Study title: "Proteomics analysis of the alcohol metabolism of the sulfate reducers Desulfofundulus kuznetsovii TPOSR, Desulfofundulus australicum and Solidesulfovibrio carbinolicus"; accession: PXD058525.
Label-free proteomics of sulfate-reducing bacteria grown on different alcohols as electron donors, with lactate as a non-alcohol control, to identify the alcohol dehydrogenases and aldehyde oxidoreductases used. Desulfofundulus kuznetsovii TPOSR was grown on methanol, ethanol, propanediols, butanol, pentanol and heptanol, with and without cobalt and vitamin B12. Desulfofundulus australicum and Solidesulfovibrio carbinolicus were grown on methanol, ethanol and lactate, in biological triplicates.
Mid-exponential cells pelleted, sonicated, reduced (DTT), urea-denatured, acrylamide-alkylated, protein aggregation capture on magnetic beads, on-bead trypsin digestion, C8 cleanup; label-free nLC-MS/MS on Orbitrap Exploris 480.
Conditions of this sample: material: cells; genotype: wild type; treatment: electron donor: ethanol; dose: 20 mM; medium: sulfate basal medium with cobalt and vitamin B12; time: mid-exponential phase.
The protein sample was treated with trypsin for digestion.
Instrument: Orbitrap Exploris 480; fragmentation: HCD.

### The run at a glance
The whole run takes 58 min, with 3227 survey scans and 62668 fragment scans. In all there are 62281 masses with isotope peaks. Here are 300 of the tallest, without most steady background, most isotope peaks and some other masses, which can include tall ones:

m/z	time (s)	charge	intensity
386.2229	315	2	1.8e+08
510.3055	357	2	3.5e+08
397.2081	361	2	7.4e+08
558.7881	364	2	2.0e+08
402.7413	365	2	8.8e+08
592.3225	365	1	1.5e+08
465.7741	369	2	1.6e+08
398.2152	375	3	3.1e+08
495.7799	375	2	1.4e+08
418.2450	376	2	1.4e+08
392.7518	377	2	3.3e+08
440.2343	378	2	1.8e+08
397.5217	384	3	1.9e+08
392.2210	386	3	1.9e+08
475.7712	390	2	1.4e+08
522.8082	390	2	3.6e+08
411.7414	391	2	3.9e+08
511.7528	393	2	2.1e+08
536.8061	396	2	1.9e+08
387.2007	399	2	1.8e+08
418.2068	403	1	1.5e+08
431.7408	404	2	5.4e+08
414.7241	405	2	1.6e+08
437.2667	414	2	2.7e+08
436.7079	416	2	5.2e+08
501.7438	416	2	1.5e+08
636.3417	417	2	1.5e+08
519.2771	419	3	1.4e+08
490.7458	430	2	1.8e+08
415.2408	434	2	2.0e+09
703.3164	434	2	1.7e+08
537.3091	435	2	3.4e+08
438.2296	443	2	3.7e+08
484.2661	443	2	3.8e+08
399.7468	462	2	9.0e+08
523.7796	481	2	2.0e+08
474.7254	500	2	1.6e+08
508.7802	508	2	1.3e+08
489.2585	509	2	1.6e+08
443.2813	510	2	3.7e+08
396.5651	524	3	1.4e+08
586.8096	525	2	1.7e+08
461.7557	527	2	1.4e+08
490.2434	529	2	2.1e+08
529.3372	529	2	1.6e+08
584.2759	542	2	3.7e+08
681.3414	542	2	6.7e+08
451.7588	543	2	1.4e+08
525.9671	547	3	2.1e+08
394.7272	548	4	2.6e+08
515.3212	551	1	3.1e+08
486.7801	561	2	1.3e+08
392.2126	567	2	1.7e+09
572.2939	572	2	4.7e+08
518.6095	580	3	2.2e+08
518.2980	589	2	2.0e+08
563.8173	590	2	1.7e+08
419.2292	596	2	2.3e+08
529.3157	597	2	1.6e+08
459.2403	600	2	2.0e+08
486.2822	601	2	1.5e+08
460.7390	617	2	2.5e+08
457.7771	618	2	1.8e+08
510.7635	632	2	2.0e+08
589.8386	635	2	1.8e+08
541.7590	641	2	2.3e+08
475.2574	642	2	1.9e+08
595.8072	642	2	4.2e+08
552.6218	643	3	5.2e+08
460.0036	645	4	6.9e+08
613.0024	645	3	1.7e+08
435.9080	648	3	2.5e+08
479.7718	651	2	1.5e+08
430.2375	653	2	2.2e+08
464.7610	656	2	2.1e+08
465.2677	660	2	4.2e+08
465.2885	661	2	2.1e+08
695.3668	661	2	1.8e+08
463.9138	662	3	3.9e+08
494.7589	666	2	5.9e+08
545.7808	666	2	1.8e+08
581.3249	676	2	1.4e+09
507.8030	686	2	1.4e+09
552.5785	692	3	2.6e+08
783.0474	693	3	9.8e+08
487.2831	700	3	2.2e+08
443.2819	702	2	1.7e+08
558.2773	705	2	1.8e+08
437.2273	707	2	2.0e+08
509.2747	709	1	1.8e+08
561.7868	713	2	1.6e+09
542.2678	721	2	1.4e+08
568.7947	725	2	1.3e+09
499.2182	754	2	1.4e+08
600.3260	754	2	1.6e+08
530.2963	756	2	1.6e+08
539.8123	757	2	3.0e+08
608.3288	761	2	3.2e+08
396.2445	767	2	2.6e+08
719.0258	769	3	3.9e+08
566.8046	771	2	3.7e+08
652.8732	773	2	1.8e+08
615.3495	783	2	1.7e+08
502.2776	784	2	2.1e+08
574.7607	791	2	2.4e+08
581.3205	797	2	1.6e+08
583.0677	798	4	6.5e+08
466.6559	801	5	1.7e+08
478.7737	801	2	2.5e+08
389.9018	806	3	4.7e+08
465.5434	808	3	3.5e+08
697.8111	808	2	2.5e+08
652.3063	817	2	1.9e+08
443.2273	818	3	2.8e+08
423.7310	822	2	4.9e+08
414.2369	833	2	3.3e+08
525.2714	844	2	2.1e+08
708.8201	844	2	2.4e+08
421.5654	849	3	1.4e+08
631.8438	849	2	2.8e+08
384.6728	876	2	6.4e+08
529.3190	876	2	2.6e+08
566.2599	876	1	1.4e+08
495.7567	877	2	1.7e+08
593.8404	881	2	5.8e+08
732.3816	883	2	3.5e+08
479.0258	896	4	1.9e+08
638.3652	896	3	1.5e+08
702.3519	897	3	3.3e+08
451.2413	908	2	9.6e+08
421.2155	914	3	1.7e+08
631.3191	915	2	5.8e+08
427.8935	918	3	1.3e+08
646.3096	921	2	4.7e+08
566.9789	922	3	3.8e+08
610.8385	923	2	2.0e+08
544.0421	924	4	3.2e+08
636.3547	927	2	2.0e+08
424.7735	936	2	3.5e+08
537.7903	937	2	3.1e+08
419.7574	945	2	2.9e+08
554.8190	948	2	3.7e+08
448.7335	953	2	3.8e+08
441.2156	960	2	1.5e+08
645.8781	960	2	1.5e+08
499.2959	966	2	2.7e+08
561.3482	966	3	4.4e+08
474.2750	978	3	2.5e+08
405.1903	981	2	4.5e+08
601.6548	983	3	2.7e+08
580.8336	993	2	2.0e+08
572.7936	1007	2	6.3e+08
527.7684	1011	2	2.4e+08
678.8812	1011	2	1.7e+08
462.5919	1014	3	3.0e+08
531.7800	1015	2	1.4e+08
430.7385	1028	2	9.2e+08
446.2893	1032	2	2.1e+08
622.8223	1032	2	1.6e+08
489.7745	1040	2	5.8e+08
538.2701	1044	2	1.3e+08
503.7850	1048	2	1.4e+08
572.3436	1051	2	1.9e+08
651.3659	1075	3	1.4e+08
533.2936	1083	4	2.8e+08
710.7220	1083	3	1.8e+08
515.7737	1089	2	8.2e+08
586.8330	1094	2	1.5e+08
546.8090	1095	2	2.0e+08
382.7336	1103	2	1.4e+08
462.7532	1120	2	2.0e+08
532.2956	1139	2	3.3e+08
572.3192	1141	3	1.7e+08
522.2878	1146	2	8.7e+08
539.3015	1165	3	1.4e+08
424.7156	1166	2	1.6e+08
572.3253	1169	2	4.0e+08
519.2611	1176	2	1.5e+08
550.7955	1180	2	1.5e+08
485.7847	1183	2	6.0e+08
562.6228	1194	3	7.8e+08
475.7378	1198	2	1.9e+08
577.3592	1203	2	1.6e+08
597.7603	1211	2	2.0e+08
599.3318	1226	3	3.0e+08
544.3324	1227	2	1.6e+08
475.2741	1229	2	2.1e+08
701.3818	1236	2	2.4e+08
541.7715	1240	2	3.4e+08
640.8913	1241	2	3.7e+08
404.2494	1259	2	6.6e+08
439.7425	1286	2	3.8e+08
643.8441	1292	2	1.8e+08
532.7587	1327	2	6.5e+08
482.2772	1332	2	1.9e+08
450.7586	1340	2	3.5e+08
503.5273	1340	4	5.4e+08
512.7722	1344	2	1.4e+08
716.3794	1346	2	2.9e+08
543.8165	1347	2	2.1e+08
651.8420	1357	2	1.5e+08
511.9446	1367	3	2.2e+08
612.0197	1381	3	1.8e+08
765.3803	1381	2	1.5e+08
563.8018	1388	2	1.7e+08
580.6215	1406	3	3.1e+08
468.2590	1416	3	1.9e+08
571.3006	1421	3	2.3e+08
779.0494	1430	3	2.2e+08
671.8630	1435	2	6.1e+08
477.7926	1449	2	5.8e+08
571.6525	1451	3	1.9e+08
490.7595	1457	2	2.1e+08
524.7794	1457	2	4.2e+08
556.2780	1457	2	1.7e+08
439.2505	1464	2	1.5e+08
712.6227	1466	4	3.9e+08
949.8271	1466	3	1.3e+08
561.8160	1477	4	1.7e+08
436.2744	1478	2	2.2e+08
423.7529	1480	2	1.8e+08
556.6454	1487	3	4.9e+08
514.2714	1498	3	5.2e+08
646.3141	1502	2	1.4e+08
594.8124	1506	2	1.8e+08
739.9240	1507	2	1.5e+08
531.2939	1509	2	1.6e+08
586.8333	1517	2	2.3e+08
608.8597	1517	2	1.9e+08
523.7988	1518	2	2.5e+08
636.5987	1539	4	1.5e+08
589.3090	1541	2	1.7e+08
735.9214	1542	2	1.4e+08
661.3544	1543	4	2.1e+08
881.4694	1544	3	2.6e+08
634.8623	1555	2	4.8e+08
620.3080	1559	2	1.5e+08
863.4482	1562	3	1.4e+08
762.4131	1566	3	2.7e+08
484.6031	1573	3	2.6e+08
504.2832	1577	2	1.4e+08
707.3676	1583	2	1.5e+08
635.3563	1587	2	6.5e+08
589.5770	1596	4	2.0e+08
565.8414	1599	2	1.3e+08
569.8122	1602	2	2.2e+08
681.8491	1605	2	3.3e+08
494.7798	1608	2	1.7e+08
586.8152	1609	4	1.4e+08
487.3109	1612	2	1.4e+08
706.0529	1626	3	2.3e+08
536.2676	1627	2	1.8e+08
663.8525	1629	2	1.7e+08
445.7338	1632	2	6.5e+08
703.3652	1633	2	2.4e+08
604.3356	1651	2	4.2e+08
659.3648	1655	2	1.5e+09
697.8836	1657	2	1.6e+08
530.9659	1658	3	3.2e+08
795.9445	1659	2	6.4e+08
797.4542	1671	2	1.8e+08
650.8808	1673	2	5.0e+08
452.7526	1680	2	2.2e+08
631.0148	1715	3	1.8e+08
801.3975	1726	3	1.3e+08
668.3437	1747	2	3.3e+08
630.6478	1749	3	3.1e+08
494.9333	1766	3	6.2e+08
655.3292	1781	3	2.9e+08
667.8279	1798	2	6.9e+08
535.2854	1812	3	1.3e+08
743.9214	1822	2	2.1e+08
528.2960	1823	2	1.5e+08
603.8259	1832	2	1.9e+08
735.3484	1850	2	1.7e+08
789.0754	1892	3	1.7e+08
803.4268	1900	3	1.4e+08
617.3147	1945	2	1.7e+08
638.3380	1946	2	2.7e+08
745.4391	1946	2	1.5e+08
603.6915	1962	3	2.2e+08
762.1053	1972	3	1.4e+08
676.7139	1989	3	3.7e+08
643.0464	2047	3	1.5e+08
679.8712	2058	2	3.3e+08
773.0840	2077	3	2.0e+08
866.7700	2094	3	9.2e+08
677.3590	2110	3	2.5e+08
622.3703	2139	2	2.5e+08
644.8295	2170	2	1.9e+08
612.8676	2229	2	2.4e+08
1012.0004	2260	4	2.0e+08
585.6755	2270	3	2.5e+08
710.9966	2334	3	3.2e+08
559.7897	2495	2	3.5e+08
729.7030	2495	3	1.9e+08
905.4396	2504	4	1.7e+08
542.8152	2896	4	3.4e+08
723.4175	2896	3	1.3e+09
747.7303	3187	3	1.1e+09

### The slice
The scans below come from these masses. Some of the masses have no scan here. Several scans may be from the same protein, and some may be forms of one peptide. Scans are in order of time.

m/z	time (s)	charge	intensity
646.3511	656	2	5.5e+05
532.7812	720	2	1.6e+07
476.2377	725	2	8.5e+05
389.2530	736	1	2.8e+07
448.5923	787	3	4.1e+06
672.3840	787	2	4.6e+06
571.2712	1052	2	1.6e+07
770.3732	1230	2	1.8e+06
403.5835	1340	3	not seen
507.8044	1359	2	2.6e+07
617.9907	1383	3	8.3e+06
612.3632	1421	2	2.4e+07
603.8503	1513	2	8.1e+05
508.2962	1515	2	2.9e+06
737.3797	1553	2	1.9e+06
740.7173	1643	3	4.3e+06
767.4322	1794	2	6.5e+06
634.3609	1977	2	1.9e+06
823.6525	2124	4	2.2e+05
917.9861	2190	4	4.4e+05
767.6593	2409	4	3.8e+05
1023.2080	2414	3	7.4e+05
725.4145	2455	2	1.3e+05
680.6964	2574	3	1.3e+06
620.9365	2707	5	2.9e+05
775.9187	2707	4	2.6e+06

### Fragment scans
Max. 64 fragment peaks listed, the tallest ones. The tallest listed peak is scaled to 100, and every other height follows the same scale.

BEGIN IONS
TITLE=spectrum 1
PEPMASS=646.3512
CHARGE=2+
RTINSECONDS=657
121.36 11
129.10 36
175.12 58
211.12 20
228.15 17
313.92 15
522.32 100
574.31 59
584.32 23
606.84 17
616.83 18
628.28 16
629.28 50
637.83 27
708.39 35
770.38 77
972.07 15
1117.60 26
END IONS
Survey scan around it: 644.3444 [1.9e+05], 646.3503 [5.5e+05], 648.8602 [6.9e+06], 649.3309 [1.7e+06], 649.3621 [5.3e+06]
Assignments: 175.12 = y1, 522.32 = y4, 708.39 = y6, 228.15 = b2, 584.32 = b6, 770.38 = b8, 211.12 = b2-NH3, 637.83 = precursor-NH3++
Top candidate: ARLGADADIPHR
Estimated confidence: 90%
Source protein: Energy-dependent translational throttle protein EttA (ettA, A0A4P6I299, Solidesulfovibrio carbinolicus)

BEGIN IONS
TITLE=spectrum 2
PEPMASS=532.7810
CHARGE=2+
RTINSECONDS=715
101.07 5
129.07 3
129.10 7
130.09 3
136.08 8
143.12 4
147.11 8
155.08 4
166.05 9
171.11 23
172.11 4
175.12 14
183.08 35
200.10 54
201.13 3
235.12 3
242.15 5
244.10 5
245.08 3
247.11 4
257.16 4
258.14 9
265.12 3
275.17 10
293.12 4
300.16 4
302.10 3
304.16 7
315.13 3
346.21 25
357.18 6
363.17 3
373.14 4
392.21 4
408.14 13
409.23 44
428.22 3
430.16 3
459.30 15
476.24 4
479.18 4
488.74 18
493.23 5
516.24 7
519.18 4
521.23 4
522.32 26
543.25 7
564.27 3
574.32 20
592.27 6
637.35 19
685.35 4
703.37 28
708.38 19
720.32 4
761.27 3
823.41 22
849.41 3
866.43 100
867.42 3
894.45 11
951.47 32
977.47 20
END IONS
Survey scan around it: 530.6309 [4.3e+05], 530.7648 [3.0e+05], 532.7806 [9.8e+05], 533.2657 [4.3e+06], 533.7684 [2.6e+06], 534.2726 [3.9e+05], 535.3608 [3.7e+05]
Relative to scan 1, the neutral mass is about 227.14 Da lighter. The peaks in common include scan 1's y1, y4 and y6. Moved by the same mass: that scan's b6 to 357.18 (b4 here), b8 to 543.25 (b6 here).
Assignments: 175.12 = y1, 409.23 = y3, 522.32 = y4, 637.35 = y5, 708.38 = y6, 823.41 = y7, 894.45 = y8, 951.47 = y9, 476.24 = y9++, 171.11 = b2, 242.15 = b3, 357.18 = b4, 428.22 = b5, 543.25 = b6, 392.21 = y3-NH3, 143.12 = a2, 244.10 = internal GAD, 300.16 = internal ADI, 302.10 = internal DAD, 315.13 = internal GADA, 373.14 = internal ADAD
Top candidate: LGADADIPHR
Estimated confidence: 99%
Source protein: Energy-dependent translational throttle protein EttA (ettA, A0A4P6I299, Solidesulfovibrio carbinolicus)
Further peaks fit a co-eluting peptide: AQYEDIAQK (2+, m/z 533.27): 147.11 = y1, 200.10 = b2, 275.17 = y2, 346.21 = y3, 363.17 = b3, 459.30 = y4, 574.32 = y5, 703.37 = y6, 720.32 = b6, 866.43 = y7

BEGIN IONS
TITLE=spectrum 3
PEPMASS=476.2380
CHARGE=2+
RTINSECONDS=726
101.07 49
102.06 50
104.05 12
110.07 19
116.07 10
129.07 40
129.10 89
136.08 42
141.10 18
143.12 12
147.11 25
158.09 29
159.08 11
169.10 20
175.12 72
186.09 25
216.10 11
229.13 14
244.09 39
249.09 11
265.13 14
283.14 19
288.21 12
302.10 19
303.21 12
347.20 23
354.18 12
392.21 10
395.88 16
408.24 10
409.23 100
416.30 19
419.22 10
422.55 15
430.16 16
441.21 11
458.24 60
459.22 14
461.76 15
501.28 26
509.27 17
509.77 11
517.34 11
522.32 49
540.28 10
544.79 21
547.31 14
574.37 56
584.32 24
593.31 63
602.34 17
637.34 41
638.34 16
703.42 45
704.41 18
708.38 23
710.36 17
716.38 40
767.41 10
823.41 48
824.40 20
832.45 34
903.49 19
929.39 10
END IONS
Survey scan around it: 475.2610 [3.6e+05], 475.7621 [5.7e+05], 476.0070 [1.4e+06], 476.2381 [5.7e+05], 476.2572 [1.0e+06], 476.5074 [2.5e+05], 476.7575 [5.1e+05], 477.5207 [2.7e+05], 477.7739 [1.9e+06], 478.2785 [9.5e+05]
Compared with scan 2, this peptide measures about 113.09 Da lighter. Recurring here: that scan's y1, y3, y4, y5, y6 and y7. Shifted by that mass: scan 2's b3 to 129.07 (b2 here), b4 to 244.09 (b3 here), b6 to 430.16 (b5 here).
Assignments: 175.12 = y1, 409.23 = y3, 522.32 = y4, 637.34 = y5, 708.38 = y6, 823.41 = y7, 129.07 = b2, 244.09 = b3, 430.16 = b5, 158.09 = y1-NH3, 392.21 = y3-NH3, 101.07 = a2, 216.10 = a3, 302.10 = internal DAD, 110.07 = imm H
Top candidate: GADADIPHR
Estimated confidence: 99%
Source protein: Energy-dependent translational throttle protein EttA (ettA, A0A4P6I299, Solidesulfovibrio carbinolicus)

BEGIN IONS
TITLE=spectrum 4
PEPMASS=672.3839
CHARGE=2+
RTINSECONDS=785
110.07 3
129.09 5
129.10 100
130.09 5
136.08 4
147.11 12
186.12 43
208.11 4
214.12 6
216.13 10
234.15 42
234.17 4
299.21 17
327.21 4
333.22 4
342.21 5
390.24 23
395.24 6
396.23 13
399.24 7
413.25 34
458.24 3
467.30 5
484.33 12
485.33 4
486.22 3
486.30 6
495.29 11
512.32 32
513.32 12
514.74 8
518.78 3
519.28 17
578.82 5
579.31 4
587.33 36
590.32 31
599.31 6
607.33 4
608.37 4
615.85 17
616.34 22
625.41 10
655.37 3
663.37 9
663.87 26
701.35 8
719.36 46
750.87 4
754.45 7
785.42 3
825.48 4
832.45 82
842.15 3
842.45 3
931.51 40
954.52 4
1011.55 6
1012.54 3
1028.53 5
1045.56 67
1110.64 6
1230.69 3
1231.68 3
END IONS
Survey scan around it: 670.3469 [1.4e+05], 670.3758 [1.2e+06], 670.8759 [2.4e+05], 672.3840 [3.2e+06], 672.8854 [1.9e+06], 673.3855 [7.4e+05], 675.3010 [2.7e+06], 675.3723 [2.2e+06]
Assignments: 147.11 = y1, 234.15 = y2, 333.22 = y3, 390.24 = y4, 519.28 = y5, 590.32 = y6, 719.36 = y7, 832.45 = y8, 931.51 = y9, 1045.56 = y10, 587.33 = y11++, 615.85 = y12++, 299.21 = b3, 413.25 = b4, 512.32 = b5, 625.41 = b6, 754.45 = b7, 825.48 = b8, 1011.55 = b10, 129.10 = y1-H2O, 130.09 = y1-NH3, 216.13 = y2-H2O, 701.35 = y7-H2O, 1028.53 = y10-NH3, 578.82 = y11-NH3++, 607.33 = y12-NH3++, 395.24 = b4-H2O, 396.23 = b4-NH3, 495.29 = b5-NH3, 484.33 = a5, 663.87 = precursor-NH3++, 186.12 = internal GK, 214.12 = internal NV, 327.21 = internal NVI, 342.21 = internal KNV, 399.24 = internal GKNV, 616.34 = y12++ M+1
Top candidate: LGKNVIEAEGVSK
Estimated confidence: 99%
Source protein: Energy-dependent translational throttle protein EttA (ettA, A0A4P6I299, Solidesulfovibrio carbinolicus)

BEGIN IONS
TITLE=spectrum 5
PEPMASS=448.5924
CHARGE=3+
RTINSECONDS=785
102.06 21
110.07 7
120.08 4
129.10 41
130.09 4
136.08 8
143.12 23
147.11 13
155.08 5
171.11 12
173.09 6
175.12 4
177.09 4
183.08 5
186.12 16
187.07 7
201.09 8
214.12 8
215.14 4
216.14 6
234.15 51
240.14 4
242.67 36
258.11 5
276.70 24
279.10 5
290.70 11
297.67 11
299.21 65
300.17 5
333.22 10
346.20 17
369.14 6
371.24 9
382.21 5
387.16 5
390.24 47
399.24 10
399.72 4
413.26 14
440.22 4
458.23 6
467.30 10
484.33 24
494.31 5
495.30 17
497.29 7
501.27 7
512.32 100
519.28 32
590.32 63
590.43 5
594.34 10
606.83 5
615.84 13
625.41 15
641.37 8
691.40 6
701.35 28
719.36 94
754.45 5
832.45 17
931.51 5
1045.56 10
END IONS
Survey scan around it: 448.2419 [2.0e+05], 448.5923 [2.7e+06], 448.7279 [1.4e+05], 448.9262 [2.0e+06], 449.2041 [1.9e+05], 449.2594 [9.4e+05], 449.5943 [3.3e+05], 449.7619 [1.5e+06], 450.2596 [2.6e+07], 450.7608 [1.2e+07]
The same neutral mass as scan 4, at another charge and at about the same time. Shared peaks include scan 4's y4, y5, y6, y7, y8, y9, y10 and y12++.
Assignments: 147.11 = y1, 234.15 = y2, 333.22 = y3, 390.24 = y4, 519.28 = y5, 590.32 = y6, 719.36 = y7, 832.45 = y8, 931.51 = y9, 1045.56 = y10, 615.84 = y12++, 171.11 = b2, 299.21 = b3, 413.26 = b4, 512.32 = b5, 625.41 = b6, 754.45 = b7, 129.10 = y1-H2O, 130.09 = y1-NH3, 216.14 = y2-H2O, 501.27 = y5-H2O, 701.35 = y7-H2O, 606.83 = y12-H2O++, 494.31 = b5-H2O, 495.30 = b5-NH3, 143.12 = a2, 484.33 = a5, 173.09 = internal EA-CO, 183.08 = internal EA-H2O, 186.12 = internal GK, 187.07 = internal EG, 201.09 = internal EA, 214.12 = internal NV, 258.11 = internal AEG, 300.17 = internal GKN, 387.16 = internal EAEG, 399.24 = internal GKNV, 102.06 = imm E
Top candidate: LGKNVIEAEGVSK
Estimated confidence: 99%
Source protein: Energy-dependent translational throttle protein EttA (ettA, A0A4P6I299, Solidesulfovibrio carbinolicus)

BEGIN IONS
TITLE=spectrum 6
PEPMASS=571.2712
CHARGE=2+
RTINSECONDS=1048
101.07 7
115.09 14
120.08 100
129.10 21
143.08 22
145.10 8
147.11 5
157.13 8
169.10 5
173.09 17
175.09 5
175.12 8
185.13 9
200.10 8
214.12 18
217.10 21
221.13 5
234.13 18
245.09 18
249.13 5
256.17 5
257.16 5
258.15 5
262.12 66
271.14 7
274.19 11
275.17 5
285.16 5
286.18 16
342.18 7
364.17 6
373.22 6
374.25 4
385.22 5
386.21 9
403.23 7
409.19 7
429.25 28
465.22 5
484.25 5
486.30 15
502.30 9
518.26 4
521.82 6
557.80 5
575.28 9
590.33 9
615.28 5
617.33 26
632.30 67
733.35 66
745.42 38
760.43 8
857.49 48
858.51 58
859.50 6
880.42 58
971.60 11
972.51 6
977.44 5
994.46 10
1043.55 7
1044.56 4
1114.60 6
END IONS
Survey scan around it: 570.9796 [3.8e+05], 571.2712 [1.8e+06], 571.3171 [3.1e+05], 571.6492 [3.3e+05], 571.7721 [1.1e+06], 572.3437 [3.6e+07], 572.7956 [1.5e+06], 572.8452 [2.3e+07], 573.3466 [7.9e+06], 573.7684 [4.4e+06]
Assignments: 147.11 = y1, 275.17 = y2, 403.23 = y3, 518.26 = y4, 575.28 = y5, 632.30 = y6, 733.35 = y7, 880.42 = y8, 994.46 = y9, 262.12 = b2, 409.19 = b3, 129.10 = y1-H2O, 257.16 = y2-H2O, 258.15 = y2-NH3, 385.22 = y3-H2O, 386.21 = y3-NH3, 615.28 = y6-NH3, 977.44 = y9-NH3, 245.09 = b2-NH3, 234.13 = a2, 221.13 = internal FT-CO, 249.13 = internal FT, 101.07 = imm Q, 120.08 = imm F
Top candidate: FNFTGGDQQK
Estimated confidence: 99%
Source protein: Energy-dependent translational throttle protein EttA (ettA, A0A4P6I299, Solidesulfovibrio carbinolicus)
Further peaks fit a co-eluting peptide: AAAAQALAADPGLTDAKR (3+, m/z 570.98): 143.08 = b2, 175.12 = y1, 214.12 = b3, 285.16 = b4, 374.25 = y3, 484.25 = b6, 590.33 = y5, 760.43 = y7, 857.49 = y8, 972.51 = y9, 1043.55 = y10, 1114.60 = y11

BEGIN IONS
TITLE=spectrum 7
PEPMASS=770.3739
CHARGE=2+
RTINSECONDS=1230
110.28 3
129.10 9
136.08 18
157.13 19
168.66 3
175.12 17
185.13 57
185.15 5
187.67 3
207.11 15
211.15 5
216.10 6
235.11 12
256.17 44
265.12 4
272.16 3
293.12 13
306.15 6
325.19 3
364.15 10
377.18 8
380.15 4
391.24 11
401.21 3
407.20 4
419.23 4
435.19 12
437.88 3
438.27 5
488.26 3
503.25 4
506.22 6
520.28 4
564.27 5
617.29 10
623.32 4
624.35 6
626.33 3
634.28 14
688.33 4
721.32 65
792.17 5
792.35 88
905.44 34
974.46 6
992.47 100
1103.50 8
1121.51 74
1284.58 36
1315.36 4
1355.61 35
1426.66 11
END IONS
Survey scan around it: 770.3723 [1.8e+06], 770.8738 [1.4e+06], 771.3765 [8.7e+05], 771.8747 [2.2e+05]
Assignments: 175.12 = y1, 377.18 = y3, 506.22 = y4, 634.28 = y5, 721.32 = y6, 792.35 = y7, 905.44 = y8, 992.47 = y9, 1121.51 = y10, 1284.58 = y11, 1355.61 = y12, 1426.66 = y13, 185.13 = b2, 256.17 = b3, 419.23 = b4, 974.46 = y9-H2O, 1103.50 = y10-H2O, 617.29 = b6-H2O, 157.13 = a2, 391.24 = a4, 207.11 = internal AY-CO, 216.10 = internal SQ, 235.11 = internal AY, 265.12 = internal YE-CO, 272.16 = internal SLA, 293.12 = internal YE, 306.15 = internal AAY, 364.15 = internal AYE, 380.15 = internal YES, 435.19 = internal AAYE, 136.08 = imm Y
Top candidate: IAAYESLASQESDR
Estimated confidence: 99%
Source protein: Energy-dependent translational throttle protein EttA (ettA, A0A4P6I299, Solidesulfovibrio carbinolicus)

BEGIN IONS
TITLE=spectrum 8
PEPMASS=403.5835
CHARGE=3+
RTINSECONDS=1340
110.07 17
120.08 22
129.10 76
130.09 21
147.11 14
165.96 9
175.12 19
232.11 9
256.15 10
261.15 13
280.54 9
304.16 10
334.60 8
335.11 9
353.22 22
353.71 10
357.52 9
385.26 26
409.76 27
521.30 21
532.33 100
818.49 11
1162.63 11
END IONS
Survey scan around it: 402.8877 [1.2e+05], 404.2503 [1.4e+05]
Assignments: 147.11 = y1, 521.30 = b4, 261.15 = b4++, 353.22 = b6++, 818.49 = b7, 409.76 = b7++, 129.10 = y1-H2O, 130.09 = y1-NH3, 110.07 = imm H
Top candidate: NRLHLALMLK
Estimated confidence: 85%
Source protein: Energy-dependent translational throttle protein EttA (ettA, A0A4P6I299, Solidesulfovibrio carbinolicus)

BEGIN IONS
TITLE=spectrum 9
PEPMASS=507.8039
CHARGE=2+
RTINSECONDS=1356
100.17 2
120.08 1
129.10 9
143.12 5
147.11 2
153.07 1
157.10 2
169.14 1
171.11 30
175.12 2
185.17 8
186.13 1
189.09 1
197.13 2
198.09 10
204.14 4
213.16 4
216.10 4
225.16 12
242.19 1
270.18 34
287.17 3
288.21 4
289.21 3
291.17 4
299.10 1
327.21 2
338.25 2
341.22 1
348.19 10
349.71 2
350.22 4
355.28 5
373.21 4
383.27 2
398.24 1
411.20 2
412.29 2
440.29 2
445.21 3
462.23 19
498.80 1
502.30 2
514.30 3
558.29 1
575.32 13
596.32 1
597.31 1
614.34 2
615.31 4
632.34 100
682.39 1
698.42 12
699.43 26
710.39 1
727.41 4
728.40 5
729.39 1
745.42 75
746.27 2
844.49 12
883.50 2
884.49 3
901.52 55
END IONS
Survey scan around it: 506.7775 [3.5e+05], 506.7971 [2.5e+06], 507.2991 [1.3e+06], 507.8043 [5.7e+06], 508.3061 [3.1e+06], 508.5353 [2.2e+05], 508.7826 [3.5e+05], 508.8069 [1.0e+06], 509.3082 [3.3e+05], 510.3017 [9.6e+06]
Assignments: 147.11 = y1, 204.14 = y2, 291.17 = y3, 348.19 = y4, 462.23 = y5, 575.32 = y6, 632.34 = y7, 745.42 = y8, 373.21 = y8++, 844.49 = y9, 901.52 = y10, 171.11 = b2, 270.18 = b3, 383.27 = b4, 440.29 = b5, 129.10 = y1-H2O, 186.13 = y2-H2O, 445.21 = y5-NH3, 558.29 = y6-NH3, 614.34 = y7-H2O, 615.31 = y7-NH3, 727.41 = y8-H2O, 728.40 = y8-NH3, 883.50 = y10-H2O, 884.49 = y10-NH3, 143.12 = a2, 242.19 = a3, 355.28 = a4, 412.29 = a5, 498.80 = precursor-H2O++, 157.10 = internal GV, 185.17 = internal VL-CO, 213.16 = internal VL, 327.21 = internal GVLG, 398.24 = internal LGLN
Top candidate: IGVLGLNGSGK
Estimated confidence: 99%
Source protein: Energy-dependent translational throttle protein EttA (ettA, A0A4P6I299, Solidesulfovibrio carbinolicus)

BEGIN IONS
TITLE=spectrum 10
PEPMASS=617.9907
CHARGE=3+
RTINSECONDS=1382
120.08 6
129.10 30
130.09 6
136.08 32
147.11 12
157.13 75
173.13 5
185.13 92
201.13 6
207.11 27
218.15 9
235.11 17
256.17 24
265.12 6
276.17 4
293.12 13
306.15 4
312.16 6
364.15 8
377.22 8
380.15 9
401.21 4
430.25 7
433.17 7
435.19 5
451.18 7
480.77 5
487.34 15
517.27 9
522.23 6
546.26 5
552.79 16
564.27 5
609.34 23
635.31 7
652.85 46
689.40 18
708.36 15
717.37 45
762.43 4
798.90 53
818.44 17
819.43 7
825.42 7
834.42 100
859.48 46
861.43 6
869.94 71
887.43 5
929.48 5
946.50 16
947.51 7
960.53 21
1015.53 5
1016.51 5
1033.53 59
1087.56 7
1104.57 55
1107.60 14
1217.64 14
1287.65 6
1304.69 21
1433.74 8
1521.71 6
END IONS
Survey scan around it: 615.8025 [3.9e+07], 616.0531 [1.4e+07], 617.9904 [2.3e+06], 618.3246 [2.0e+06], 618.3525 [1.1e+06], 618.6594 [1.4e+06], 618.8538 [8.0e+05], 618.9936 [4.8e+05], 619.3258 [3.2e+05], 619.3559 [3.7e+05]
Against scan 7, the neutral mass is about 312.22 Da heavier. The peaks in common include that scan's b2 and b3. Shifted by that mass: scan 7's y1 to 487.34 (y4 here), y3 to 689.40 (y6 here), y4 to 818.44 (y7 here), y5 to 946.50 (y8 here), y6 to 1033.53 (y9 here).
Assignments: 147.11 = y1, 218.15 = y2, 487.34 = y4, 689.40 = y6, 818.44 = y7, 946.50 = y8, 1033.53 = y9, 517.27 = y9++, 1104.57 = y10, 552.79 = y10++, 1217.64 = y11, 609.34 = y11++, 1304.69 = y12, 652.85 = y12++, 1433.74 = y13, 717.37 = y13++, 798.90 = y14++, 834.42 = y15++, 869.94 = y16++, 185.13 = b2, 256.17 = b3, 635.31 = b6, 819.43 = b8, 1521.71 = b14, 129.10 = y1-H2O, 130.09 = y1-NH3, 201.13 = y2-NH3, 401.21 = y7-NH3++, 929.48 = y8-NH3, 1015.53 = y9-H2O, 1287.65 = y12-NH3, 708.36 = y13-H2O++, 825.42 = y15-H2O++, 861.43 = y16-NH3++, 1016.51 = b10-H2O, 157.13 = a2, 207.11 = internal AY-CO, 235.11 = internal AY, 265.12 = internal YE-CO, 293.12 = internal YE, 306.15 = internal AAY, 364.15 = internal AYE, 380.15 = internal YES, 435.19 = internal AAYE, 451.18 = internal AYES, 136.08 = imm Y
Top candidate: IAAYESLASQESDRLAK
Estimated confidence: 99%
Source protein: Energy-dependent translational throttle protein EttA (ettA, A0A4P6I299, Solidesulfovibrio carbinolicus)
Further peaks fit a co-eluting peptide: KFTPAAANIFR (2+, m/z 618.35): 276.17 = b2, 377.22 = b3, 762.43 = y7, 859.48 = y8, 960.53 = y9, 1107.60 = y10

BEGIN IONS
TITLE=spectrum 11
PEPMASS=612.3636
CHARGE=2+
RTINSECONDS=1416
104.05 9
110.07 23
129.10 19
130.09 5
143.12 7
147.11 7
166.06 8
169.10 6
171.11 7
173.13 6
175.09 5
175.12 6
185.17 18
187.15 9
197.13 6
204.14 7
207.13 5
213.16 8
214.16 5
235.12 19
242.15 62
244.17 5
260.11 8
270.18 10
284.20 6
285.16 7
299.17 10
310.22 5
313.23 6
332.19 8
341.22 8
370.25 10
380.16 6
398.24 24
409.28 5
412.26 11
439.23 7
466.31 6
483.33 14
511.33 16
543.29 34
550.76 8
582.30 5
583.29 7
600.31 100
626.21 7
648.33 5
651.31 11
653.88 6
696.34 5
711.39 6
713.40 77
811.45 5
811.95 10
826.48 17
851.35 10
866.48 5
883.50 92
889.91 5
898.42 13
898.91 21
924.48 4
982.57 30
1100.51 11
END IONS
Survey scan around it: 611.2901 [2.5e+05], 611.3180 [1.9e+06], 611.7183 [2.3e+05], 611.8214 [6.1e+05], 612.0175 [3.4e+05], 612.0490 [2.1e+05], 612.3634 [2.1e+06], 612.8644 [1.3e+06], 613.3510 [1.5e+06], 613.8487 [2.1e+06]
Assignments: 147.11 = y1, 204.14 = y2, 332.19 = y4, 543.29 = y6, 600.31 = y7, 713.40 = y8, 826.48 = y9, 883.50 = y10, 982.57 = y11, 242.15 = b3, 341.22 = b4, 398.24 = b5, 511.33 = b6, 129.10 = y1-H2O, 130.09 = y1-NH3, 583.29 = y7-NH3, 866.48 = y10-NH3, 214.16 = a3, 313.23 = a4, 370.25 = a5, 483.33 = a6, 143.12 = internal GI-CO, 171.11 = internal GI, 185.17 = internal IV-CO, 213.16 = internal IV, 270.18 = internal IVG, 284.20 = internal AIV
Top candidate: GAIVGIIGPNGAGK
Estimated confidence: 99%
Source protein: Energy-dependent translational throttle protein EttA (ettA, A0A4P6I299, Solidesulfovibrio carbinolicus)

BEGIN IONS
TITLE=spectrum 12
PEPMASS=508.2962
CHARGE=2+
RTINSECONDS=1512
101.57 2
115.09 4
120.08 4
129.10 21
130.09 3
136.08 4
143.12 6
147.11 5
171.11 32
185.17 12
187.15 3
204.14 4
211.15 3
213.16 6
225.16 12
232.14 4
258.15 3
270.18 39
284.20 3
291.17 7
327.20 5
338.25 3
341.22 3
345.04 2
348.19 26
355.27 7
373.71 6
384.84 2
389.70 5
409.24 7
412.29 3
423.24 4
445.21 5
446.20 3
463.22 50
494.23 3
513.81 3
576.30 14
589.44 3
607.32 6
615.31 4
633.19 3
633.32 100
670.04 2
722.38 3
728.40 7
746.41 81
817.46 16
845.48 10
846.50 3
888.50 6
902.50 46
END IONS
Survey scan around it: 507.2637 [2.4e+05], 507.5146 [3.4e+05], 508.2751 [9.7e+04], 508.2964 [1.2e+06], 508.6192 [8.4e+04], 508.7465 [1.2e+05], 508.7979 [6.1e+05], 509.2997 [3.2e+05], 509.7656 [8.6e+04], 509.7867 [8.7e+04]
Relative to scan 9, this peptide measures about 0.98 Da heavier. Shared peaks include scan 9's b2, b3, y1, y2, y3 and y4. Shifted by that mass, divided by the ion's charge: that scan's y5 to 463.22, y6 to 576.30, y7 to 633.32, y8 to 746.41, y8++ to 373.71.
Assignments: 147.11 = y1, 204.14 = y2, 291.17 = y3, 348.19 = y4, 463.22 = y5, 576.30 = y6, 633.32 = y7, 746.41 = y8, 373.71 = y8++, 845.48 = y9, 423.24 = y9++, 902.50 = y10, 171.11 = b2, 270.18 = b3, 129.10 = y1-H2O, 130.09 = y1-NH3, 445.21 = y5-H2O, 615.31 = y7-H2O, 728.40 = y8-H2O, 143.12 = a2, 185.17 = internal VL-CO, 213.16 = internal VL, 327.20 = internal GVLG
Top candidate: IGVLGLN(deam)GSGK
Estimated confidence: 99%
Source protein: Energy-dependent translational throttle protein EttA (ettA, A0A4P6I299, Solidesulfovibrio carbinolicus)

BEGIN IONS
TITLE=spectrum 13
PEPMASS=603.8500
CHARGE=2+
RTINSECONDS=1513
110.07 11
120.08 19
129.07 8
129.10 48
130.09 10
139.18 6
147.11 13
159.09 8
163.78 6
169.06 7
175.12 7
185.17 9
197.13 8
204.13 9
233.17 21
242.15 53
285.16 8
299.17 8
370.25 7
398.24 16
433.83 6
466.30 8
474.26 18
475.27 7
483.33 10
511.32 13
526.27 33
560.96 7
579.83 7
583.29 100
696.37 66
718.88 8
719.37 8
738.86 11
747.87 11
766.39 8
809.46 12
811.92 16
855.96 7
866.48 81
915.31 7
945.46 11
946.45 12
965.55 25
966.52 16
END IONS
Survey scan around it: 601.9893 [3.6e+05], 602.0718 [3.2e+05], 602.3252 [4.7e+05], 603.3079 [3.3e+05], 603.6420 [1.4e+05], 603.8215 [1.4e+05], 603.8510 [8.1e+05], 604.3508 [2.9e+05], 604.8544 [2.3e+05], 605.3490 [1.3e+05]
Relative to scan 11, the neutral mass is about 17.03 Da lighter. The peaks in common include scan 11's b3, b5, b6, y1 and y2. Shifted by that mass: scan 11's y6 to 526.27, y7 to 583.29, y8 to 696.37, y9 to 809.46, y10 to 866.48.
Assignments: 147.11 = y1, 204.13 = y2, 526.27 = y6, 583.29 = y7, 696.37 = y8, 809.46 = y9, 866.48 = y10, 965.55 = y11, 129.07 = b2, 242.15 = b3, 398.24 = b5, 511.32 = b6, 129.10 = y1-H2O, 130.09 = y1-NH3, 370.25 = a5, 483.33 = a6
Top candidate: GAIVGIIGPN(-nh3)GAGK
Estimated confidence: 70%
Source protein: Energy-dependent translational throttle protein EttA (ettA, A0A4P6I299, Solidesulfovibrio carbinolicus), if the peptide is right

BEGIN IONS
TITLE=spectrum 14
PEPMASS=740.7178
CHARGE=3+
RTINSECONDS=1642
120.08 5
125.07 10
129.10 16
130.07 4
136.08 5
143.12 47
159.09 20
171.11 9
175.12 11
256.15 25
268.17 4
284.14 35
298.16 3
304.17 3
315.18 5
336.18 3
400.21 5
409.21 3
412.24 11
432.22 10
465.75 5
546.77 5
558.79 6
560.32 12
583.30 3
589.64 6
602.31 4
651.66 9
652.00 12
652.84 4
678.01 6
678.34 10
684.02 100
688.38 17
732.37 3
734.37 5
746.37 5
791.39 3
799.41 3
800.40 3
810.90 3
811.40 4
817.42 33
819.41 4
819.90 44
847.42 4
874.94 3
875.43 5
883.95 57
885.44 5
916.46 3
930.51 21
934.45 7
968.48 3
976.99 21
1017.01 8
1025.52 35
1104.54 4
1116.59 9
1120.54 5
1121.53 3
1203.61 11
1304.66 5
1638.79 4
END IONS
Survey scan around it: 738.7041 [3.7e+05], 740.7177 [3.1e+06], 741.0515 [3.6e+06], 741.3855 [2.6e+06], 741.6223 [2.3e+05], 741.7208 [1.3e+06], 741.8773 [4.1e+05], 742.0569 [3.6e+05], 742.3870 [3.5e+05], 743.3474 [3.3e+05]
Assignments: 175.12 = y1, 304.17 = y2, 432.22 = y3, 560.32 = y4, 688.38 = y5, 817.42 = y6, 409.21 = y6++, 930.51 = y7, 465.75 = y7++, 1116.59 = y8, 558.79 = y8++, 1203.61 = y9, 602.31 = y9++, 1304.66 = y10, 652.84 = y10++, 734.37 = y11++, 791.39 = y12++, 1638.79 = y13, 819.90 = y13++, 883.95 = y14++, 976.99 = y15++, 651.66 = y15+++, 1025.52 = y16++, 684.02 = y16+++, 171.11 = b2, 268.17 = b3, 1104.54 = b10, 336.18 = y5-NH3++, 799.41 = y6-H2O, 800.40 = y6-NH3, 400.21 = y6-H2O++, 810.90 = y13-H2O++, 811.40 = y13-NH3++, 874.94 = y14-H2O++, 875.43 = y14-NH3++, 968.48 = y15-NH3++, 1017.01 = y16-NH3++, 143.12 = a2, 256.15 = internal PW-CO, 284.14 = internal PW, 315.18 = internal WK, 412.24 = internal PWK, 583.30 = internal PWKGN, 746.37 = internal PWKGNY, 136.08 = imm Y, 159.09 = imm W, 652.00 = y15+++ M+1
Top candidate: GIPWKGNYTSWLEQKQER
Estimated confidence: 99%
Source protein: Energy-dependent translational throttle protein EttA (ettA, A0A4P6I299, Solidesulfovibrio carbinolicus)

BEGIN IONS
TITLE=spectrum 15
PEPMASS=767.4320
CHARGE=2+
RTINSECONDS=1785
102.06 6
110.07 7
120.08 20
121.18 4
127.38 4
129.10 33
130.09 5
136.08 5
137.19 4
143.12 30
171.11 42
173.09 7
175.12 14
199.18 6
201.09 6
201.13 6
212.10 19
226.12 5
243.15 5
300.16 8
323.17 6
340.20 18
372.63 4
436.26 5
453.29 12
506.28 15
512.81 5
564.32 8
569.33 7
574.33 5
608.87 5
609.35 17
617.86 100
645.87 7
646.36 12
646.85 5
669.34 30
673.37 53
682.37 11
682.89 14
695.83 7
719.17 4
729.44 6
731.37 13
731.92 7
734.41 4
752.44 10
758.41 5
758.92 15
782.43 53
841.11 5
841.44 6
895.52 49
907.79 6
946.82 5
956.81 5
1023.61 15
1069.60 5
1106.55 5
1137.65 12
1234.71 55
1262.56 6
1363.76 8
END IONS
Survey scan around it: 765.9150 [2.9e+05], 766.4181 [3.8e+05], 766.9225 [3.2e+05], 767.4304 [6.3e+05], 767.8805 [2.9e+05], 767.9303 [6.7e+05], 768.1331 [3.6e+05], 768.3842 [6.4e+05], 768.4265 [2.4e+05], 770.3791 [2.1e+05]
Assignments: 175.12 = y1, 506.28 = y4, 669.34 = y5, 782.43 = y6, 895.52 = y7, 1023.61 = y8, 1137.65 = y9, 569.33 = y9++, 1234.71 = y10, 617.86 = y10++, 1363.76 = y11, 682.37 = y11++, 171.11 = b2, 300.16 = b3, 752.44 = b7, 609.35 = y10-NH3++, 673.37 = y11-H2O++, 143.12 = a2, 758.92 = precursor-NH3++, 212.10 = internal PN, 243.15 = internal NK, 340.20 = internal PNK, 453.29 = internal PNKI, 102.06 = imm E, 136.08 = imm Y
Top candidate: AVEPNKIIYSMIR
Estimated confidence: 99%
Source protein: Energy-dependent translational throttle protein EttA (ettA, A0A4P6I299, Solidesulfovibrio carbinolicus)

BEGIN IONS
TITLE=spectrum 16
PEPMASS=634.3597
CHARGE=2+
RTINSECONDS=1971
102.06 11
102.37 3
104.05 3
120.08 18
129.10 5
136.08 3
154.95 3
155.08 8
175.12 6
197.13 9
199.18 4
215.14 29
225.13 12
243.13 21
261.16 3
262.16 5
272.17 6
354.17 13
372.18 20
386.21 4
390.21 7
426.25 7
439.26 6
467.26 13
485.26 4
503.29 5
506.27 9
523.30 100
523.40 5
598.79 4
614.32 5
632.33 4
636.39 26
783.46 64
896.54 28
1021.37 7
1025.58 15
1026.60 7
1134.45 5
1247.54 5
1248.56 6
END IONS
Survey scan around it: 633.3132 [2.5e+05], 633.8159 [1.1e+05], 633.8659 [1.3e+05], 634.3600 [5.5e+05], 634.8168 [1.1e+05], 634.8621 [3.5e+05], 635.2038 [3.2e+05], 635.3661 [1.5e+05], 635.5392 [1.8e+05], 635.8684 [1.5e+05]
Assignments: 175.12 = y1, 272.17 = y2, 426.25 = y4, 523.30 = y5, 262.16 = y5++, 636.39 = y6, 783.46 = y7, 896.54 = y8, 1025.58 = y9, 243.13 = b2, 372.18 = b3, 485.26 = b4, 632.33 = b5, 506.27 = y5-NH3, 225.13 = b2-H2O, 354.17 = b3-H2O, 467.26 = b4-H2O, 614.32 = b5-H2O, 102.06 = a1, 215.14 = a2, 155.08 = internal PG, 261.16 = internal IF, 390.21 = internal EIF, 503.29 = internal LEIF, 120.08 = imm F
Top candidate: ELEIFIPPGPR
Estimated confidence: 99%
Source protein: Energy-dependent translational throttle protein EttA (ettA, A0A4P6I299, Solidesulfovibrio carbinolicus)

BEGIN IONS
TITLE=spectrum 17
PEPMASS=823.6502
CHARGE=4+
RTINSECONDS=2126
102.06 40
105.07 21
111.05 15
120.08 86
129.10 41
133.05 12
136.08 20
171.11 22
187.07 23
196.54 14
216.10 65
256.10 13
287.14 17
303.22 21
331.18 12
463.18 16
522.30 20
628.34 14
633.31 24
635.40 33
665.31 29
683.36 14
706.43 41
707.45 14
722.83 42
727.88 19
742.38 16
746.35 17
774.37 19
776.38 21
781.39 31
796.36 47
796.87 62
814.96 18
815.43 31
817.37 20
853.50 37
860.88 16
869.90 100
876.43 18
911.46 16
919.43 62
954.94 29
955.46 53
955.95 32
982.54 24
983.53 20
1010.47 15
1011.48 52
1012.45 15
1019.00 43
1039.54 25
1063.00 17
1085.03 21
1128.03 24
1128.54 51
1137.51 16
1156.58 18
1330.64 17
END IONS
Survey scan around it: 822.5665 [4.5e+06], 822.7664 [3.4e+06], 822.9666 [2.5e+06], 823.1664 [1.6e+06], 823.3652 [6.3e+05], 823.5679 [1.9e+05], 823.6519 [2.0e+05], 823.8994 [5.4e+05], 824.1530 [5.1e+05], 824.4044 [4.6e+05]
Assignments: 303.22 = y2, 781.39 = y6, 1011.48 = y8, 665.31 = y11++, 722.83 = y12++, 796.36 = y13++, 869.90 = y14++, 919.43 = y15++, 954.94 = y16++, 1019.00 = y17++, 171.11 = b2, 522.30 = b5, 635.40 = b6, 706.43 = b7, 853.50 = b8, 982.54 = b9, 1039.54 = b10, 727.88 = b14++, 129.10 = y1-H2O, 860.88 = y14-H2O++, 1010.47 = y17-NH3++, 683.36 = b13-H2O++, 187.07 = internal EG, 216.10 = internal SQ, 287.14 = internal SQA, 102.06 = imm E, 120.08 = imm F, 136.08 = imm Y, 796.87 = y13++ M+1
Top candidate: VATHILAFEGESQAVFFDGNFTEYEADRK
Estimated confidence: 99%
Source protein: Energy-dependent translational throttle protein EttA (ettA, A0A4P6I299, Solidesulfovibrio carbinolicus)

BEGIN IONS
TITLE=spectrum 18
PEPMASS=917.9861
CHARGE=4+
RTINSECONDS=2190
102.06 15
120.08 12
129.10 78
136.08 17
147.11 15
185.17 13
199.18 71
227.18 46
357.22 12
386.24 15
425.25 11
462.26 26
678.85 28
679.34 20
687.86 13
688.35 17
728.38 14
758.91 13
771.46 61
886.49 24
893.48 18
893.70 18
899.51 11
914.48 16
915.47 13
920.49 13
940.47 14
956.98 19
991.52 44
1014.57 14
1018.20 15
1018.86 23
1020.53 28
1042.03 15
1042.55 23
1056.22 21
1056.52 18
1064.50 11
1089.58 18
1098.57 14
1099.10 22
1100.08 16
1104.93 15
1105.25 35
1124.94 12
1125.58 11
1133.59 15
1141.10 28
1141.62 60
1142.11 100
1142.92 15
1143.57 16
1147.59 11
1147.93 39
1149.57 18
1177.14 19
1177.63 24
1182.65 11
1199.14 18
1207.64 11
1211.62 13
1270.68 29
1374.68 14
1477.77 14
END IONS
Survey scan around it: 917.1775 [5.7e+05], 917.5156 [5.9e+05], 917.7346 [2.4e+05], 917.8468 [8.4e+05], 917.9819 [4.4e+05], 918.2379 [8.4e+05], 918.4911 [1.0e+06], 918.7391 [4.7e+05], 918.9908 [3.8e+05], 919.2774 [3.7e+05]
Assignments: 147.11 = y1, 462.26 = y4, 771.46 = y7, 386.24 = y7++, 886.49 = y8, 1143.57 = y10, 914.48 = y16++, 991.52 = y18++, 1042.03 = y19++, 1098.57 = y20++, 227.18 = b2, 1374.68 = b13, 687.86 = b13++, 1125.58 = b22++, 129.10 = y1-H2O, 1089.58 = y20-H2O++, 1477.77 = y27-H2O++, 678.85 = b13-H2O++, 679.34 = b13-NH3++, 728.38 = b14-H2O++, 199.18 = a2, 102.06 = imm E, 120.08 = imm F, 136.08 = imm Y
Top candidate: ILAGVDKDFQGETVLTPGHTIGYLEQDPLVDVTK
Estimated confidence: 90%
Source protein: Energy-dependent translational throttle protein EttA (ettA, A0A4P6I299, Solidesulfovibrio carbinolicus)

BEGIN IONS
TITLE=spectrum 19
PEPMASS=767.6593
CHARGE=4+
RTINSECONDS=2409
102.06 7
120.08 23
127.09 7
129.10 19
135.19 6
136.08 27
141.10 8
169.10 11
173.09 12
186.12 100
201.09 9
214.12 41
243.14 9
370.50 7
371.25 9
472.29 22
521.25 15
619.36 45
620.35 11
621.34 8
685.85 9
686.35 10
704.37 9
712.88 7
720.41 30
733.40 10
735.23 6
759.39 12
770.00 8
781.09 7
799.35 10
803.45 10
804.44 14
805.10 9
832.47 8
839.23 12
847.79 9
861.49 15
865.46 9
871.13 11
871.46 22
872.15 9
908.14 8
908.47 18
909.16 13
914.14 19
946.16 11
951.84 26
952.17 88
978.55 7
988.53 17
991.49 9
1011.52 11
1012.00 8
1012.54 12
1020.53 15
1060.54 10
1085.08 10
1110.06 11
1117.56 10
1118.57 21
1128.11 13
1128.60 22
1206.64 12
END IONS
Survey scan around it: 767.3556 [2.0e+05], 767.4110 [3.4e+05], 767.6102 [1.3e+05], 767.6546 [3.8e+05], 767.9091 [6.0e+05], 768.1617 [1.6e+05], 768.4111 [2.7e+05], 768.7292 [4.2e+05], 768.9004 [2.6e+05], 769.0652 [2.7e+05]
Assignments: 371.25 = y3, 186.12 = y3++, 472.29 = y4, 619.36 = y5, 720.41 = y6, 1020.53 = y17++, 1128.11 = y19++, 804.44 = y21+++, 871.13 = y23+++, 914.14 = y24+++, 951.84 = y25+++, 214.12 = b2, 1060.54 = b19++, 1117.56 = b20++, 1206.64 = y10-NH3, 1011.52 = y17-H2O++, 173.09 = internal EA-CO, 201.09 = internal EA, 243.14 = internal IE, 102.06 = imm E, 120.08 = imm F, 871.46 = y23+++ M+1, 952.17 = y25+++ M+1
Top candidate: NVIEAEGVSKGFDDRLLFENLTFTVPR picked at isotope +1
Estimated confidence: 95%
Source protein: Energy-dependent translational throttle protein EttA (ettA, A0A4P6I299, Solidesulfovibrio carbinolicus)

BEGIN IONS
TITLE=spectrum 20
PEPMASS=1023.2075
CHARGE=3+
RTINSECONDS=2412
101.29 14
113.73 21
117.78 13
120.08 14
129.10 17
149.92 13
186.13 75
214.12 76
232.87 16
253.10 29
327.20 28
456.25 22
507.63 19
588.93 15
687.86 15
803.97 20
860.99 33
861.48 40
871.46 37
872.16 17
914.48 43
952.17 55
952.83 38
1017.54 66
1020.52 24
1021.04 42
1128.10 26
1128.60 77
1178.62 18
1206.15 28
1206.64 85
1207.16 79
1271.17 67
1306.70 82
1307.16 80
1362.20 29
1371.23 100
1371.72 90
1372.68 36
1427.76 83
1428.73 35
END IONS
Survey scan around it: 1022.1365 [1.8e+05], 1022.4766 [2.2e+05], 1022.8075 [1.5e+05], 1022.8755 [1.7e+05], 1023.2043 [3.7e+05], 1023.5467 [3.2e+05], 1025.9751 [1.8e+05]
Assignments: 186.13 = y3++, 803.97 = y13++, 861.48 = y14++, 1021.04 = y17++, 1128.60 = y19++, 1206.64 = y21++, 1271.17 = y22++, 1306.70 = y23++, 1371.23 = y24++, 1427.76 = y25++, 952.17 = y25+++, 214.12 = b2, 327.20 = b3, 456.25 = b4, 1362.20 = y24-H2O++, 1017.54 = precursor-NH3+++, 120.08 = imm F
Top candidate: NVIEAEGVSKGFDDRLLFEN(deam)LTFTVPR
Estimated confidence: 75%
Source protein: Energy-dependent translational throttle protein EttA (ettA, A0A4P6I299, Solidesulfovibrio carbinolicus), if the peptide is right

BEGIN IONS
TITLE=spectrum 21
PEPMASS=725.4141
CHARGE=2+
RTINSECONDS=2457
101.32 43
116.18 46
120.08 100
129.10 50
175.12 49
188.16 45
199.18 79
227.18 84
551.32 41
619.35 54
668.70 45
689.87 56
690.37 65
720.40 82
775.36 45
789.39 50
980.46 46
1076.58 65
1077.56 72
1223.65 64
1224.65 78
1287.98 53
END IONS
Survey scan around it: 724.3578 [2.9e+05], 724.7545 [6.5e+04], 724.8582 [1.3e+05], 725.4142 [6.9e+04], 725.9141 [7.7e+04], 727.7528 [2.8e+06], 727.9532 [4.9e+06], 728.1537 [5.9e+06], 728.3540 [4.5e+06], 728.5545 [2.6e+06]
Assignments: 175.12 = y1, 619.35 = y5, 720.40 = y6, 1076.58 = y9, 1223.65 = y10, 227.18 = b2, 199.18 = a2, 120.08 = imm F, 1224.65 = y10 M+1
Top candidate: LLFENLTFTVPR
Estimated confidence: 90%
Source protein: Energy-dependent translational throttle protein EttA (ettA, A0A4P6I299, Solidesulfovibrio carbinolicus)

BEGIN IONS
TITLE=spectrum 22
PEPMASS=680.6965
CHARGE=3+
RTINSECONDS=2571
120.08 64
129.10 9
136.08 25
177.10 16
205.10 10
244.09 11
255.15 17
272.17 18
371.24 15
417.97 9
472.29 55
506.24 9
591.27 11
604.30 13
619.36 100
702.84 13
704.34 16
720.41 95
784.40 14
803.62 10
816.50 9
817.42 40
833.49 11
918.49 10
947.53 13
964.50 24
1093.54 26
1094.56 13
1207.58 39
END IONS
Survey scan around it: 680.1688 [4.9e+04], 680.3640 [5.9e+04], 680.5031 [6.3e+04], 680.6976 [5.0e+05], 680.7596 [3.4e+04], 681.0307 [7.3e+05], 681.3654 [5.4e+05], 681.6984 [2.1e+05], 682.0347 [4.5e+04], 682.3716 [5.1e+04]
Compared with scan 21, this peptide measures about 590.25 Da heavier. Recurring here: that scan's y5 and y6. Moved by the same mass: scan 21's b2 to 817.42 (b7 here).
Assignments: 272.17 = y2, 371.24 = y3, 472.29 = y4, 619.36 = y5, 720.41 = y6, 833.49 = y7, 947.53 = y8, 918.49 = y15++, 205.10 = b2, 704.34 = b6, 817.42 = b7, 964.50 = b8, 1093.54 = b9, 1207.58 = b10, 604.30 = b10++, 255.15 = y2-NH3, 702.84 = b12-NH3++, 177.10 = a2, 244.09 = internal EN, 120.08 = imm F
Top candidate: GFDDRLLFENLTFTVPR
Estimated confidence: 99%
Source protein: Energy-dependent translational throttle protein EttA (ettA, A0A4P6I299, Solidesulfovibrio carbinolicus)

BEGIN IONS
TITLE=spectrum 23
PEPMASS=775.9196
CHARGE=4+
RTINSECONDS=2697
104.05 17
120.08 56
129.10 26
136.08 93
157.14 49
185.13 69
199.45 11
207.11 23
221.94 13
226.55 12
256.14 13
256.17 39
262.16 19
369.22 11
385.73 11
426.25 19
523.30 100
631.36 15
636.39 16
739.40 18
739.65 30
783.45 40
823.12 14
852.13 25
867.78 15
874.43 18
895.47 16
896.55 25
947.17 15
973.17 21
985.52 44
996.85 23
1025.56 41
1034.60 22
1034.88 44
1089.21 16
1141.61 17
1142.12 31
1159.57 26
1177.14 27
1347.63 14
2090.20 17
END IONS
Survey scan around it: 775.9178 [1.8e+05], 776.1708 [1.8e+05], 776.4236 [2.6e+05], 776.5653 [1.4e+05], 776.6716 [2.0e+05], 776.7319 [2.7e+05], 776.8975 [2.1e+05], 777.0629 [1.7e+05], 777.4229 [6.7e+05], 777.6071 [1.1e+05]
Against scan 10, the neutral mass is about 1248.70 Da heavier. Shared peaks include that scan's b2 and b3. Shifted by that mass, divided by the ion's charge: that scan's y9++ to 1141.61 (y20++ here), y10++ to 1177.14 (y21++ here).
Assignments: 426.25 = y4, 523.30 = y5, 262.16 = y5++, 636.39 = y6, 783.45 = y7, 896.55 = y8, 1025.56 = y9, 1141.61 = y20++, 1177.14 = y21++, 185.13 = b2, 256.17 = b3, 1347.63 = b13-H2O, 157.14 = a2, 120.08 = imm F, 136.08 = imm Y, 1142.12 = y20++ M+1
Top candidate: IAAYESLASQESDRLAKELEIFIPPGPR
Estimated confidence: 90%
Source protein: Energy-dependent translational throttle protein EttA (ettA, A0A4P6I299, Solidesulfovibrio carbinolicus)

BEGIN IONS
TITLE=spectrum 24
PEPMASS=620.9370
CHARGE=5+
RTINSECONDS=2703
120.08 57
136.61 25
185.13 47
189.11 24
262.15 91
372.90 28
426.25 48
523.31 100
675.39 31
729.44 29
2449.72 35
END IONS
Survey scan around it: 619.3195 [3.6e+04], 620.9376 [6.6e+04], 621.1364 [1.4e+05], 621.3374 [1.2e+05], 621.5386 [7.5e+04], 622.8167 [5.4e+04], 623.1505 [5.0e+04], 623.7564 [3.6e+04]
Same neutral mass as scan 23, in a different charge state and at about the same time. The peaks in common include scan 23's b2, y4, y5 and y5++.
Assignments: 426.25 = y4, 523.31 = y5, 262.15 = y5++, 185.13 = b2, 120.08 = imm F
Top candidate: IAAYESLASQESDRLAKELEIFIPPGPR
Estimated confidence: 60%
Source protein: Energy-dependent translational throttle protein EttA (ettA, A0A4P6I299, Solidesulfovibrio carbinolicus), if the peptide is right

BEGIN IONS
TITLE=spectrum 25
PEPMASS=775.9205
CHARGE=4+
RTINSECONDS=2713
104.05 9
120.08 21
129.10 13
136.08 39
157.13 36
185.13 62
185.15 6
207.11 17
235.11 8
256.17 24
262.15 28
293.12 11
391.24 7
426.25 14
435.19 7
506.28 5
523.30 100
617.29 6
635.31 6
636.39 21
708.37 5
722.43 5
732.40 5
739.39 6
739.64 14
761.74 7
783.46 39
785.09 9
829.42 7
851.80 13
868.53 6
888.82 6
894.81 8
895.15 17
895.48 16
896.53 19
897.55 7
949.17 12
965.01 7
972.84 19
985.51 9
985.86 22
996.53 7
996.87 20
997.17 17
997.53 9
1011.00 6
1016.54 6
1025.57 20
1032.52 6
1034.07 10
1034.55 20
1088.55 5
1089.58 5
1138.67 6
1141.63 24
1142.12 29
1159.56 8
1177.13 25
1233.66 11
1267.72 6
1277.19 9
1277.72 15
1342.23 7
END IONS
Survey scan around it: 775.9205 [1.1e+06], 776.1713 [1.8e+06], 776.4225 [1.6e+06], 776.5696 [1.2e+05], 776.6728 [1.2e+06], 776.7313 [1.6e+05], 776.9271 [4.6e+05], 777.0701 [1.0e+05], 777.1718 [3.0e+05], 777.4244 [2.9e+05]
Same precursor as scan 23 and at about the same time. Shared peaks include that scan's y5, y5++, y6, y7, y8, y9, y20++ and y21++.
Assignments: 426.25 = y4, 523.30 = y5, 262.15 = y5++, 636.39 = y6, 783.46 = y7, 896.53 = y8, 1025.57 = y9, 1138.67 = y10, 1267.72 = y11, 868.53 = y15++, 1034.07 = y18++, 732.40 = y19+++, 1141.63 = y20++, 1177.13 = y21++, 785.09 = y21+++, 1233.66 = y22++, 1277.19 = y23++, 851.80 = y23+++, 894.81 = y24+++, 949.17 = y25+++, 972.84 = y26+++, 996.53 = y27+++, 185.13 = b2, 256.17 = b3, 635.31 = b6, 506.28 = y5-NH3, 1089.58 = y19-NH3++, 617.29 = b6-H2O, 157.13 = a2, 207.11 = internal AY-CO, 235.11 = internal AY, 293.12 = internal YE, 435.19 = internal AAYE, 120.08 = imm F, 136.08 = imm Y, 996.87 = y27+++ M+1
Top candidate: IAAYESLASQESDRLAKELEIFIPPGPR
Estimated confidence: 99%
Source protein: Energy-dependent translational throttle protein EttA (ettA, A0A4P6I299, Solidesulfovibrio carbinolicus)

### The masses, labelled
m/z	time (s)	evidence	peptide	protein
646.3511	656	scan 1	ARLGADADIPHR	ettA
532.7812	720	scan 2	LGADADIPHR	ettA
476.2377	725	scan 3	GADADIPHR	ettA
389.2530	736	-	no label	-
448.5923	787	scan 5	LGKNVIEAEGVSK	ettA
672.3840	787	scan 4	LGKNVIEAEGVSK	ettA
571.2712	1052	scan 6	FNFTGGDQQK	ettA
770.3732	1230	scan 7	IAAYESLASQESDR	ettA
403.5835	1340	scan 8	NRLHLALMLK	ettA
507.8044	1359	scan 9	IGVLGLNGSGK	ettA
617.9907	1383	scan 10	IAAYESLASQESDRLAK	ettA
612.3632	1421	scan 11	GAIVGIIGPNGAGK	ettA
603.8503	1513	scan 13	GAIVGIIGPN(-nh3)GAGK (uncertain)	ettA, if the peptide is right
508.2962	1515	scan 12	IGVLGLN(deam)GSGK	ettA
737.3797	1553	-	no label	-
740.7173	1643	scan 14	GIPWKGNYTSWLEQKQER	ettA
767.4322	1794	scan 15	AVEPNKIIYSMIR	ettA
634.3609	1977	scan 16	ELEIFIPPGPR	ettA
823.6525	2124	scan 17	VATHILAFEGESQAVFFDGNFTEYEADRK	ettA
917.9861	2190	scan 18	ILAGVDKDFQGETVLTPGHTIGYLEQDPLVDVTK	ettA
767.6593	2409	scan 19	NVIEAEGVSKGFDDRLLFENLTFTVPR picked at isotope +1	ettA
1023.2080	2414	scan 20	NVIEAEGVSKGFDDRLLFEN(deam)LTFTVPR (uncertain)	ettA, if the peptide is right
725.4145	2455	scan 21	LLFENLTFTVPR	ettA
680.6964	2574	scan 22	GFDDRLLFENLTFTVPR	ettA
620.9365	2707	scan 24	IAAYESLASQESDRLAKELEIFIPPGPR (uncertain)	ettA, if the peptide is right
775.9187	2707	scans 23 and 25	IAAYESLASQESDRLAKELEIFIPPGPR	ettA

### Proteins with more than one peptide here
- Scans 1, 2, 3, 4, 5, 6, 7, 8, 9, 10, 11, 12, 14, 15, 16, 17, 18, 19, 21, 22, 23 and 25: 19 peptides of Energy-dependent translational throttle protein EttA (ettA, A0A4P6I299, Solidesulfovibrio carbinolicus). These scans cover residues 2-14, 38-48, 54-87, 242-259, 296-367, 436-445, 456-465 and 512-552 of its 561 residues. Scans 13, 20 and 24 may belong here too.